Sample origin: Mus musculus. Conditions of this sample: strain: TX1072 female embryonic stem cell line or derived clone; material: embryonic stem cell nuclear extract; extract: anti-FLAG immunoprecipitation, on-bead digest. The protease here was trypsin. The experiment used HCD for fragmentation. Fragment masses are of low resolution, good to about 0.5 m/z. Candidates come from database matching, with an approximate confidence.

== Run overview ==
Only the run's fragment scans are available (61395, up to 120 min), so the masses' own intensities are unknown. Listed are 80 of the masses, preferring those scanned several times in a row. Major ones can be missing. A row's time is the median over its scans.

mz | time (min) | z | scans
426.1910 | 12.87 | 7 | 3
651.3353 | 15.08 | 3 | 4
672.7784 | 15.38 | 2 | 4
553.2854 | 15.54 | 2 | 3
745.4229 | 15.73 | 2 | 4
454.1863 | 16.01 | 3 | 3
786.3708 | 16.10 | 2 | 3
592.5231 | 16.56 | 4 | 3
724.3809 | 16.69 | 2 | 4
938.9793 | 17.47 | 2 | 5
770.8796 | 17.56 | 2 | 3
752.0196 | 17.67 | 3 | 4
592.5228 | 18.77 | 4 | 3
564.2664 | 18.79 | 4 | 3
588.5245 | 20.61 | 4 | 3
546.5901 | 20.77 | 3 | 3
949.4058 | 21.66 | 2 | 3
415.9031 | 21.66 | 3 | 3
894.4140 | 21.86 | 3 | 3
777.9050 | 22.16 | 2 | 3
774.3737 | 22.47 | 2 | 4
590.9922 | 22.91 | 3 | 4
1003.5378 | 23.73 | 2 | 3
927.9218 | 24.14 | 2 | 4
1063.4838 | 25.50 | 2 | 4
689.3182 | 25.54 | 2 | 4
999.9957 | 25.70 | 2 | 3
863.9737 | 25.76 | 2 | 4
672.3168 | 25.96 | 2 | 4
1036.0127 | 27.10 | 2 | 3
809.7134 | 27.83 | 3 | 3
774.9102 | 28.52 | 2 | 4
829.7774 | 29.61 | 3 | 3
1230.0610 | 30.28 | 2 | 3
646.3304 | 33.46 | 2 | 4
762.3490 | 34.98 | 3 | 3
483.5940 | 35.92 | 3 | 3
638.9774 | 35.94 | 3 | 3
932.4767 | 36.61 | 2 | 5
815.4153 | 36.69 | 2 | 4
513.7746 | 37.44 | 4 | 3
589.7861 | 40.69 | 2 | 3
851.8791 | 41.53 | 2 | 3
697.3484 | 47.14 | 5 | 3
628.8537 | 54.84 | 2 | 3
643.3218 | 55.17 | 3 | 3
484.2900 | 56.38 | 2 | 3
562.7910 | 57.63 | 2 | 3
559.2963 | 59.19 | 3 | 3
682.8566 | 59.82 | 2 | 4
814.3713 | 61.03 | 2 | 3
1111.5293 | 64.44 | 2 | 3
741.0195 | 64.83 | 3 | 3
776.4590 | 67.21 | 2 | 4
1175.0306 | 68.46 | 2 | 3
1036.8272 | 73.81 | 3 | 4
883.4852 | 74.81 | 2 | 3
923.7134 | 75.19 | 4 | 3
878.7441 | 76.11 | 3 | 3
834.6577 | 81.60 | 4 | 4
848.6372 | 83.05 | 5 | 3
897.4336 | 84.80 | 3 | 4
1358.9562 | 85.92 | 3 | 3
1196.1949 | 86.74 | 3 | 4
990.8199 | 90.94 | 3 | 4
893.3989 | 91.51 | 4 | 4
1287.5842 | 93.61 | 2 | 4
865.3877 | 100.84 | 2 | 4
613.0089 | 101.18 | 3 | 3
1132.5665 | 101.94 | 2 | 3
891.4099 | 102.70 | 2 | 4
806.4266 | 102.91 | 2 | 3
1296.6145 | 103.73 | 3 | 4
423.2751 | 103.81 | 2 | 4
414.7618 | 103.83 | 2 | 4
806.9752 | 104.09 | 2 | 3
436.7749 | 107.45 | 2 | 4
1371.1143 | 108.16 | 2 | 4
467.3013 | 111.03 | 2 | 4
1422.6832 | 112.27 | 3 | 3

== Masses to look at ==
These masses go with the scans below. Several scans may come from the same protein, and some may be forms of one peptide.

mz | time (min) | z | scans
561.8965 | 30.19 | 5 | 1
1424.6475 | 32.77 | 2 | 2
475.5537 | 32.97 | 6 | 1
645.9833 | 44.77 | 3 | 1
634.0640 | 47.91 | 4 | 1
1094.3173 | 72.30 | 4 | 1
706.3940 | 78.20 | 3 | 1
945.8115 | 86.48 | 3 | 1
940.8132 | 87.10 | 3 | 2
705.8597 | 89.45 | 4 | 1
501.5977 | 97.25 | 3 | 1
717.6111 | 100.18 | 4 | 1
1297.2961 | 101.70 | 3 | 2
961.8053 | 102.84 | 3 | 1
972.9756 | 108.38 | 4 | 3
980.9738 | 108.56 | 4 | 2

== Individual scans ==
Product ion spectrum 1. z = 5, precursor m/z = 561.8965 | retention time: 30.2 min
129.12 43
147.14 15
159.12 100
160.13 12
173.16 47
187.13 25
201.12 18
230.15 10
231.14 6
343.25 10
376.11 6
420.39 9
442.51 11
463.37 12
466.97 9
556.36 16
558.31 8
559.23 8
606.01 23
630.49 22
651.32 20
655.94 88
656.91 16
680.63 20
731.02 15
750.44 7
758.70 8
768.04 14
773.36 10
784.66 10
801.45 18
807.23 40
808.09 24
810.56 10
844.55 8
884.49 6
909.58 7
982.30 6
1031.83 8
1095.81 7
Candidates, best first:
1. KEGLDSDVADSSILTSGFQPVSIKPSK (confidence 0.65)
2. SLDEEAIKEDNSIHWERPQKPRK (confidence 0.05)
3. none of these (confidence 0.30)
Different peptides fit this precursor.
Peak identities for the first candidate: 129.12 (y(1)-H2O), 147.14 (y(1)), 230.15 (a(2) or y(4)²⁺), 630.49 (b(6)), 758.70 (y(7)), 844.55 (b(8))

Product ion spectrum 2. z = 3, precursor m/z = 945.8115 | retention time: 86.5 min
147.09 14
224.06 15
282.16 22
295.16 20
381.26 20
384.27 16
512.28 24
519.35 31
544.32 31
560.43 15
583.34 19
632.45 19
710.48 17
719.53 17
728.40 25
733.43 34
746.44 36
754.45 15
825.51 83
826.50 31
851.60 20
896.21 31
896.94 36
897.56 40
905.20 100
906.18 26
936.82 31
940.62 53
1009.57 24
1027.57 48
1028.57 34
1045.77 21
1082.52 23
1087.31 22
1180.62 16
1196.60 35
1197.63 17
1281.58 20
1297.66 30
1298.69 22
Candidates, best first:
1. TTPPSVYPLAPGSAAQTNSM[+31.9898]VTLGCLVK (confidence 0.40)
2. none of these (confidence 0.60)
Peak identities: 147.09 (y(1)), 282.16 (b(3)-H2O), 519.35 (y(5)), 583.34 (b(6)), 632.45 (y(6)), 728.40 (b(7)-H2O), 733.43 (y(7)), 746.44 (b(7)), 825.51 (b(8)-H2O), 826.50 (b(8)-H2O 13C), 905.20 (y(18)²⁺), 940.62 (y(19)²⁺), 1009.57 (b(10)-H2O), 1027.57 (b(10)), 1028.57 (b(10) 13C), 1045.77 (y(21)²⁺), 1082.52 (y(10)), 1196.60 (y(11)), 1197.63 (y(11) 13C), 1297.66 (y(12)), 1298.69 (y(12) 13C)

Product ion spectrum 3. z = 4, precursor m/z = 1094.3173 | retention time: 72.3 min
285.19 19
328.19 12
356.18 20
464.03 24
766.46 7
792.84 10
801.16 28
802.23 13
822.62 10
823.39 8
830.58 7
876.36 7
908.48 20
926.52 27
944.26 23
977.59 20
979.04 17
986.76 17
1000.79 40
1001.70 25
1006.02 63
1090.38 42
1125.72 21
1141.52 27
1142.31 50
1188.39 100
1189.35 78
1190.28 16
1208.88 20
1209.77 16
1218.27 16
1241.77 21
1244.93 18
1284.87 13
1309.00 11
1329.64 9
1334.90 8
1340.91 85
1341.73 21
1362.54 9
Candidates, best first:
1. LGNAPAEVDEEGKDINPHIPQYISSVPWYIDPSKRPTLK (confidence 0.60)
2. none of these (confidence 0.40)
Peak identities: 285.19 (b(3)), 328.19 (a(4)), 356.18 (b(4)), 464.03 (y(8)²⁺), 801.16 (y(13)²⁺), 830.58 (y(21)³⁺), 908.48 (y(8)-H2O or y(23)³⁺), 926.52 (y(8)), 944.26 (b(18)²⁺), 1000.79 (b(19)²⁺), 1125.72 (b(11)), 1188.39 (y(20)²⁺), 1244.93 (y(21)²⁺), 1329.64 (b(25)-NH3²⁺ or b(25)-H2O²⁺)

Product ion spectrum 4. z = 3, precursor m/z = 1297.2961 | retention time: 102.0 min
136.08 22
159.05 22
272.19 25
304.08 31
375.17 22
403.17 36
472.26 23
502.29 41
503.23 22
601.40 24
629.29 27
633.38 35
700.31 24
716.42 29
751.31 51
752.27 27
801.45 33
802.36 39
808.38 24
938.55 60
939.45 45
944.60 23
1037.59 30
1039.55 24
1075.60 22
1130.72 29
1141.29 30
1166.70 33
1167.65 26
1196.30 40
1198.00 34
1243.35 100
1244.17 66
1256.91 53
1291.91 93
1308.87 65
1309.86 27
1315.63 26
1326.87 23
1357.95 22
Candidates, best first:
1. VTCVVVDISKDDPEVQFSWFVDDVEVHTAQTQPR at M+1 (confidence 0.65)
2. VTCVVVDISKDDPEVQ[+0.9840]FSWFVDDVEVHTAQTQPR (confidence 0.15)
3. none of these (confidence 0.20)
The extra dalton could be deamidation or an isotope peak.
Peak identities for the first candidate: 159.05 (imm. W), 272.19 (y(2)), 304.08 (b(3)), 375.17 (a(4)), 403.17 (b(4)), 502.29 (b(5)), 601.40 (b(6)), 629.29 (y(5)), 633.38 (y(11)²⁺), 700.31 (y(6)), 716.42 (b(7)), 751.31 (b(14)²⁺), 801.45 (y(7)), 938.55 (y(8)), 939.45 (y(8) 13C), 1037.59 (y(9)), 1166.70 (y(10)), 1167.65 (y(10) 13C), 1196.30 (y(31)³⁺), 1198.00 (b(21)²⁺)

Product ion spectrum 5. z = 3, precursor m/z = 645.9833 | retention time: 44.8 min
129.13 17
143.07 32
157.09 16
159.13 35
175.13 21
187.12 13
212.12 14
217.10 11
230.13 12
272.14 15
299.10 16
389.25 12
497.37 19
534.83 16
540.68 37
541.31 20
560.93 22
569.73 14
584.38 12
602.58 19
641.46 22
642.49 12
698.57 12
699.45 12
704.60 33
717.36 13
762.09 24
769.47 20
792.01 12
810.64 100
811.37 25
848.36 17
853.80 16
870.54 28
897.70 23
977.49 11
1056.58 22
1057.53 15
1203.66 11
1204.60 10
Candidates, best first:
1. AASSPDGFFWTQGSPKPR (confidence 0.99)
Peak identities: 143.07 (b(2)), 157.09 (y(1)-H2O), 159.13 (imm. W), 175.13 (y(1)), 212.12 (b(3)-H2O), 230.13 (b(3)), 272.14 (y(2)), 299.10 (b(4)-H2O), 497.37 (y(4)), 540.68 (y(14)³⁺), 569.73 (y(15)³⁺), 584.38 (y(5)), 602.58 (y(10)²⁺), 641.46 (y(6)), 642.49 (y(6) 13C), 704.60 (y(12)²⁺), 762.09 (y(13)²⁺), 769.47 (y(7)), 810.64 (y(14)²⁺), 853.80 (y(15)²⁺), 870.54 (y(8)), 897.70 (y(16)²⁺), 1056.58 (y(9)), 1057.53 (y(9) 13C), 1203.66 (y(10)), 1204.60 (y(10) 13C)

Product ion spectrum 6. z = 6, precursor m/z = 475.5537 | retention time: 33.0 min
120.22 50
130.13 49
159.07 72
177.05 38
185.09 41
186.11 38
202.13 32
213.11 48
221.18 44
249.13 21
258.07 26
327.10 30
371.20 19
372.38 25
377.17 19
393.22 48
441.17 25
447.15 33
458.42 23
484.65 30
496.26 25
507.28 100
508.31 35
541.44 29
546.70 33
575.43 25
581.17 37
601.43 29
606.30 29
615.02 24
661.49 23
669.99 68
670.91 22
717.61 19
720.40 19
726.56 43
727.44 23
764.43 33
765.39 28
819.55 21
Candidates, best first:
1. SNWEAGNTFTCSVLHEGLHNHHTEK (confidence 0.90)
Peak identities: 120.22 (imm. F), 159.07 (imm. W), 202.13 (b(2)), 258.07 (y(2)-H2O or y(4)²⁺), 371.20 (b(3)-NH3), 377.17 (y(3)), 484.65 (y(12)³⁺), 496.26 (y(4)-H2O), 546.70 (y(14)³⁺), 581.17 (y(15)³⁺), 601.43 (y(10)²⁺), 615.02 (y(16)³⁺), 669.99 (y(11)²⁺), 726.56 (y(12)²⁺), 819.55 (y(14)²⁺)

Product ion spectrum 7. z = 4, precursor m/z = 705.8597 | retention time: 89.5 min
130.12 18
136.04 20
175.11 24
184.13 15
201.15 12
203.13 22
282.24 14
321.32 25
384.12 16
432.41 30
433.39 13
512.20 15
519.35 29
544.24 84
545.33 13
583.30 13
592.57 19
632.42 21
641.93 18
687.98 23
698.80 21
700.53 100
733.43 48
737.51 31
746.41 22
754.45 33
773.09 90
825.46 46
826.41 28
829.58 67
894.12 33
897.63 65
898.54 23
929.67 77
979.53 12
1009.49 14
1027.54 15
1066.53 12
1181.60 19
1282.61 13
Candidates, best first:
1. TTPPSVYPLAPGSAAQTN[+0.9840]SM[+15.9949]VTLGCLVK (confidence 0.85)
2. none of these (confidence 0.15)
Peak identities: 130.12 (y(1)-NH3), 136.04 (imm. Y), 175.11 (a(2)), 203.13 (b(2)), 282.24 (b(3)-H2O), 519.35 (y(5)), 583.30 (b(6)), 632.42 (y(6)), 641.93 (y(12)²⁺), 733.43 (y(7)), 746.41 (b(7)), 825.46 (b(8)-H2O), 826.41 (b(8)-H2O 13C), 897.63 (y(18)²⁺), 979.53 (y(9)), 1009.49 (b(10)-H2O), 1027.54 (b(10)), 1066.53 (y(10)), 1181.60 (y(11) or b(12)), 1282.61 (y(12))

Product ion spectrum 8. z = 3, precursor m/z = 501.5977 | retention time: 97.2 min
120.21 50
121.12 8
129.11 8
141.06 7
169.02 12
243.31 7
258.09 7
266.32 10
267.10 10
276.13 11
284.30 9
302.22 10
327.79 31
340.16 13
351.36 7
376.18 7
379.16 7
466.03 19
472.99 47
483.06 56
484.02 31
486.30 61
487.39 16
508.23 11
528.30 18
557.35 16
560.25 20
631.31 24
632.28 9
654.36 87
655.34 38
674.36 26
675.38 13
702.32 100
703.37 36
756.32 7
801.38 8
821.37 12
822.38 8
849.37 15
Candidates, best first:
1. CRVNSAAFPAPIEK (confidence 0.99)
Peak identities: 120.21 (imm. F), 129.11 (y(1)-H2O), 258.09 (y(2)-H2O), 276.13 (y(2)), 327.79 (y(6)²⁺), 486.30 (y(4)), 487.39 (y(4) 13C), 557.35 (y(5)), 560.25 (b(5)), 631.31 (b(6)), 632.28 (b(6) 13C), 654.36 (y(6)), 655.34 (y(6) 13C), 702.32 (b(7)), 703.37 (b(7) 13C), 801.38 (y(7)), 849.37 (b(8))

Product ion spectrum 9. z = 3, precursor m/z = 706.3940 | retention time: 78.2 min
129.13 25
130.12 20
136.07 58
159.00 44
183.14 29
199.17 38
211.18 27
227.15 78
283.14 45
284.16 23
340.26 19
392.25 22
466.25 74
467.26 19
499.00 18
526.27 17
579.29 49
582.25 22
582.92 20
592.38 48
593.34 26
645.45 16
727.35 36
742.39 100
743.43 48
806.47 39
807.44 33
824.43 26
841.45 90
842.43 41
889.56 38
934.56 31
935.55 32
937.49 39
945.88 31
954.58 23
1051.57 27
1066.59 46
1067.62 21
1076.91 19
Candidates, best first:
1. LLLPKQEDEPIVYLGSFR (confidence 0.99)
Peak identities: 136.07 (imm. Y), 199.17 (a(2)), 227.15 (b(2)), 283.14 (b(5)²⁺), 340.26 (b(3)), 392.25 (y(3)-NH3), 466.25 (y(4)), 467.26 (y(4) 13C), 526.27 (y(9)²⁺), 579.29 (y(5)), 742.39 (y(6)), 743.43 (y(6) 13C), 824.43 (y(7)-NH3), 841.45 (y(7)), 842.43 (y(7) 13C), 889.56 (y(15)²⁺), 937.49 (b(8)), 945.88 (y(16)²⁺), 954.58 (y(8)), 1051.57 (y(9)), 1066.59 (b(9)), 1067.62 (b(9) 13C)

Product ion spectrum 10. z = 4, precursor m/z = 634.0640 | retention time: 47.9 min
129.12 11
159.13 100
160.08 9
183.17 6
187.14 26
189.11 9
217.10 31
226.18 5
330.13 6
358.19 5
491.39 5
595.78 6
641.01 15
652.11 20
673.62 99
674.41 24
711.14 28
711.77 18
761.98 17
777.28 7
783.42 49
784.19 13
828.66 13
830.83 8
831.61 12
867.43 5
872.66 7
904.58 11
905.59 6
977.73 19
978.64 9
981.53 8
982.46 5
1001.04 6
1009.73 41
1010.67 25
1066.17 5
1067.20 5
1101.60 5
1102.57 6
Candidates, best first:
1. SVSELPIM[+15.9949]HQDWLNGKEFKCR (confidence 0.90)
Peak identities: 159.13 (imm. W), 187.14 (b(2)), 491.39 (y(8)²⁺), 641.01 (y(10)²⁺), 673.62 (y(16)³⁺), 711.14 (y(17)³⁺ or b(12)-H2O²⁺), 783.42 (y(19)³⁺), 830.83 (y(13)²⁺), 867.43 (y(7)), 904.58 (y(14)²⁺), 981.53 (y(8)), 982.46 (y(8) 13C), 1009.73 (y(16)²⁺), 1066.17 (y(17)²⁺)

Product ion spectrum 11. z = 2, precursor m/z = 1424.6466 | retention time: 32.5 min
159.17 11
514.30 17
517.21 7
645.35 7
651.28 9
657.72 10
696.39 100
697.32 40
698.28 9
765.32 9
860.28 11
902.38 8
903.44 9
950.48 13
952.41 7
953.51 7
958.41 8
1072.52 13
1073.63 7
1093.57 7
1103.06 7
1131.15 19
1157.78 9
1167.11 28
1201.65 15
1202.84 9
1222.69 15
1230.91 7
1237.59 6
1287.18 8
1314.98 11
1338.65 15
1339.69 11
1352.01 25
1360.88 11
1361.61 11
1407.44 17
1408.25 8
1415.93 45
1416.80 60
Candidates, best first:
1. SNWEAGNTFTCSVLHEGLHNHHTEK (confidence 0.99)
Peak identities: 159.17 (imm. W), 514.30 (y(4)), 517.21 (b(4)), 645.35 (b(6)), 651.28 (y(5)), 765.32 (y(6)), 860.28 (b(8)), 902.38 (y(7)), 1072.52 (y(9)), 1073.63 (y(9) 13C), 1093.57 (y(19)-H2O²⁺), 1131.15 (y(20)²⁺), 1157.78 (y(21)-H2O²⁺), 1201.65 (y(10)), 1202.84 (y(10) 13C), 1230.91 (y(22)²⁺), 1287.18 (b(23)²⁺), 1338.65 (y(11)), 1339.69 (y(11) 13C), 1415.93 (precursor-H2O²⁺)

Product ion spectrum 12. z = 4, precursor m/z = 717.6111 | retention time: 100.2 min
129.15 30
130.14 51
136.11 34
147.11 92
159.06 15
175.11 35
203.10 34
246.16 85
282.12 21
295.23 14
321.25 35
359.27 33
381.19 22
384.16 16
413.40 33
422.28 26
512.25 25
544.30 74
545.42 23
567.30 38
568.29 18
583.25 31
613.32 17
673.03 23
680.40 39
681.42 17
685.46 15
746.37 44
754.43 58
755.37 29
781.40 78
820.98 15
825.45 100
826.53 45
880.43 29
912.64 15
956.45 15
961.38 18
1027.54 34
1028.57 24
Candidates, best first:
1. TTPPSVYPLAPGSAAQTNSM[+15.9949]VTLGC[+47.9847]LVK (confidence 0.35)
2. none of these (confidence 0.65)
Peak identities: 129.15 (y(1)-H2O), 136.11 (imm. Y), 147.11 (y(1)), 175.11 (a(2)), 203.10 (b(2)), 246.16 (y(2)), 282.12 (b(3)-H2O), 359.27 (y(3)), 422.28 (b(8)²⁺), 567.30 (y(5)), 568.29 (y(5) 13C), 583.25 (b(6)), 680.40 (y(6)), 681.42 (y(6) 13C), 746.37 (b(7)), 781.40 (y(7)), 825.45 (b(8)-H2O), 826.53 (b(8)-H2O 13C), 880.43 (y(8)), 956.45 (b(9) or y(19)²⁺), 1027.54 (y(9) or b(10))

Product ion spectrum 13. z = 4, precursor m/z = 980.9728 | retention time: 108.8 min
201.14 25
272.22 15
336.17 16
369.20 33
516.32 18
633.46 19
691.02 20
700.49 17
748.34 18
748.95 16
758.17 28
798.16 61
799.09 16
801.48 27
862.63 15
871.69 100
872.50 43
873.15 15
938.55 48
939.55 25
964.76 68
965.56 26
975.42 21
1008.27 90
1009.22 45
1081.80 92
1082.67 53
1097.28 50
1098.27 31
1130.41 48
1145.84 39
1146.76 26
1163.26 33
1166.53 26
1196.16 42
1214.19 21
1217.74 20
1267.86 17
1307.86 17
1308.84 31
Candidates, best first:
1. VTC[+31.9898]VVVDISKDDPEVQFSWFVDDVEVHTAQTQPR (confidence 0.85)
2. none of these (confidence 0.15)
Peak identities: 201.14 (b(2)), 272.22 (y(2)), 336.17 (b(3)), 516.32 (b(5)-H2O), 633.46 (b(6)), 691.02 (y(12)²⁺), 700.49 (y(6)), 748.34 (b(7)), 758.17 (y(19)-H2O³⁺ or b(14)-H2O²⁺), 798.16 (y(14)²⁺), 801.48 (y(7)), 938.55 (y(8)), 939.55 (y(8) 13C), 964.76 (y(16)²⁺), 1008.27 (y(17)²⁺), 1081.80 (y(18)²⁺), 1097.28 (y(28)³⁺), 1145.84 (y(19)²⁺), 1163.26 (y(30)³⁺), 1166.53 (y(10)), 1196.16 (y(31)³⁺)

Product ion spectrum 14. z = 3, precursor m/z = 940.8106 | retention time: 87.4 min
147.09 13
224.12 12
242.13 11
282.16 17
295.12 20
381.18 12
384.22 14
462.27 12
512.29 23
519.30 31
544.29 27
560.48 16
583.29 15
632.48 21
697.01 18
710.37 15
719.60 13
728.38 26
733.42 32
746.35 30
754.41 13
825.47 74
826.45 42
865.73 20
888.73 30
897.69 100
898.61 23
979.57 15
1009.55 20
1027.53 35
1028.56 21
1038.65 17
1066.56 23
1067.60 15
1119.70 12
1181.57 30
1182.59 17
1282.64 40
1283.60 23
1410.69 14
The same neutral mass as scan 7, at another charge, but 2 min earlier. Shared peaks include scan 7's b(10), y(5), y(6), y(7), y(9), y(10), y(12) and y(18)²⁺.
Candidates, best first:
1. TTPPSVYPLAPGSAAQTN[+0.9840]SM[+15.9949]VTLGCLVK (confidence 0.85)
2. none of these (confidence 0.15)
Peak identities: 147.09 (y(1)), 282.16 (b(3)-H2O), 462.27 (y(4)), 519.30 (y(5)), 583.29 (b(6)), 632.48 (y(6)), 728.38 (b(7)-H2O), 733.42 (y(7)), 746.35 (b(7)), 825.47 (b(8)-H2O), 826.45 (b(8)-H2O 13C), 897.69 (y(18)²⁺), 979.57 (y(9)), 1009.55 (b(10)-H2O), 1027.53 (b(10)), 1028.56 (b(10) 13C), 1066.56 (y(10)), 1067.60 (y(10) 13C), 1119.70 (y(22)²⁺), 1181.57 (y(11) or b(12)), 1282.64 (y(12)), 1283.60 (y(12) 13C), 1410.69 (y(13) or b(15))

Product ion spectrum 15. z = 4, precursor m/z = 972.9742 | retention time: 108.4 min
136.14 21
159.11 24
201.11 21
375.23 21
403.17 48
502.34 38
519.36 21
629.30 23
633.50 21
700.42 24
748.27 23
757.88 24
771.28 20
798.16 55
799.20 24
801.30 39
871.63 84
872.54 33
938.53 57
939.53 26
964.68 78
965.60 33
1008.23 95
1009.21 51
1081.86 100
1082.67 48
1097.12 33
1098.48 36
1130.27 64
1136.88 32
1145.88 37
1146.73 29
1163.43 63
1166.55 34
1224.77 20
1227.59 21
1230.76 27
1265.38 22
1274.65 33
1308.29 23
Against scan 13, this peptide measures about 31.99 Da lighter. The peaks in common include that scan's y(8), y(10), y(14)²⁺, y(16)²⁺, y(17)²⁺, y(18)²⁺, y(19)²⁺ and y(28)³⁺.
Candidates, best first:
1. VTCVVVDISKDDPEVQFSWFVDDVEVHTAQTQPR (confidence 0.99)
Peak identities: 159.11 (imm. W), 201.11 (b(2)), 375.23 (a(4)), 403.17 (b(4)), 502.34 (b(5)), 519.36 (y(9)²⁺), 629.30 (y(5)), 633.50 (y(11)²⁺), 700.42 (y(6)), 748.27 (y(13)²⁺), 798.16 (y(14)²⁺), 801.30 (y(7)), 871.63 (y(15)²⁺), 938.53 (y(8)), 939.53 (y(8) 13C), 964.68 (y(16)²⁺), 1008.23 (y(17)²⁺), 1081.86 (y(18)²⁺), 1097.12 (y(28)³⁺), 1130.27 (b(30)³⁺ or y(29)³⁺), 1145.88 (y(19)²⁺), 1166.55 (y(10)), 1274.65 (b(12)), 1308.29 (y(22)²⁺)

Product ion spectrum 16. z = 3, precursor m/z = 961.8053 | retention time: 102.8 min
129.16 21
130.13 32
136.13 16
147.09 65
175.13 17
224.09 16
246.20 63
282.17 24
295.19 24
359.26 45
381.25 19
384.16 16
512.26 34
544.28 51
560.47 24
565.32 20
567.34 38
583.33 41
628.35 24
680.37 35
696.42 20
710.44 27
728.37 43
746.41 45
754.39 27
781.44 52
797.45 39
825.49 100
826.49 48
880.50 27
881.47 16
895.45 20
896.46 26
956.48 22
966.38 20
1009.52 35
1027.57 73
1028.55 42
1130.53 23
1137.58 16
Candidates, best first:
1. TTPPSVYPLAPGSAAQTNSMVT[+79.9663]LGCLVK (confidence 0.40)
2. TTPPSVYPLAPGS[+79.9663]AAQTNSMVTLGCLVK (confidence 0.20)
3. TTPPSVYPLAPGSAAQTNS[+79.9663]MVTLGCLVK (confidence 0.10)
4. TTPPSVYPLAPGSAAQT[+79.9663]NSMVTLGCLVK (confidence 0.10)
5. none of these (confidence 0.20)
The fragments leave the site open.
Peak identities for the first candidate: 129.16 (y(1)-H2O), 130.13 (y(1)-NH3), 136.13 (imm. Y), 147.09 (y(1)), 175.13 (a(2)), 246.20 (y(2)), 282.17 (b(3)-H2O), 359.26 (y(3)), 565.32 (b(6)-H2O), 583.33 (b(6)), 728.37 (b(7)-H2O), 746.41 (b(7)), 880.50 (y(17)²⁺), 895.45 (y(8)-NH3), 956.48 (b(9)), 1009.52 (b(10)-H2O), 1027.57 (b(10)), 1028.55 (b(10) 13C), 1130.53 (y(10))

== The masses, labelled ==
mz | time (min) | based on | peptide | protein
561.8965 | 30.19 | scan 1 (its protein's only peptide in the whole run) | KEGLDSDVADSSILTSGFQPVSIKPSK (uncertain) | Unc5a, if the peptide is right (rests on one peptide)
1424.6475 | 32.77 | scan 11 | SNWEAGNTFTCSVLHEGLHNHHTEK | Ighg1
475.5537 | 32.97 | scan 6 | SNWEAGNTFTCSVLHEGLHNHHTEK | Ighg1
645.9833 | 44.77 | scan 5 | AASSPDGFFWTQGSPKPR | Prag1
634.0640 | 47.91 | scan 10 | SVSELPIM[+15.9949]HQDWLNGKEFKCR | Ighg1
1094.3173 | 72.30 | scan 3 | LGNAPAEVDEEGKDINPHIPQYISSVPWYIDPSKRPTLK (uncertain) | Slu7, if the peptide is right
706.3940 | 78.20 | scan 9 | LLLPKQEDEPIVYLGSFR | Prag1
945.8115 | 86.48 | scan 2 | TTPPSVYPLAPGSAAQTNSM[+31.9898]VTLGCLVK (only a guess) | Ighg1, if the peptide is right
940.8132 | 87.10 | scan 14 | TTPPSVYPLAPGSAAQTN[+0.9840]SM[+15.9949]VTLGCLVK | Ighg1
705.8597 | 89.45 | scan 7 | TTPPSVYPLAPGSAAQTN[+0.9840]SM[+15.9949]VTLGCLVK | Ighg1
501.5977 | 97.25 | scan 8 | CRVNSAAFPAPIEK | Ighg1
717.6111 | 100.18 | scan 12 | TTPPSVYPLAPGSAAQTNSM[+15.9949]VTLGC[+47.9847]LVK (only a guess) | Ighg1, if the peptide is right
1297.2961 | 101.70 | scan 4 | VTCVVVDISKDDPEVQFSWFVDDVEVHTAQTQPR at M+1 (uncertain) | Ighg1
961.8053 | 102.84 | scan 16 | TTPPSVYPLAPGSAAQTNSMVT[+79.9663]LGCLVK (only a guess) | Ighg1, if the peptide is right
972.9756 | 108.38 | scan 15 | VTCVVVDISKDDPEVQFSWFVDDVEVHTAQTQPR | Ighg1
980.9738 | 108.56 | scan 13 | VTC[+31.9898]VVVDISKDDPEVQFSWFVDDVEVHTAQTQPR | Ighg1

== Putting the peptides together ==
- Scans 4, 6, 7, 8, 10, 11, 13, 14 and 15: 5 peptides of Ig gamma-1 chain C region, membrane-bound form (Ighg1, P01869). These scans cover residues 3-30, 136-169, 179-211 and 292-316 of its 393 residues. Scans 2, 12 and 16 may belong here too.
- Scans 5 and 9: 2 peptides of Inactive tyrosine-protein kinase PRAG1 (Prag1, Q571I4). These scans cover residues 107-124 and 800-817 of its 1373 residues.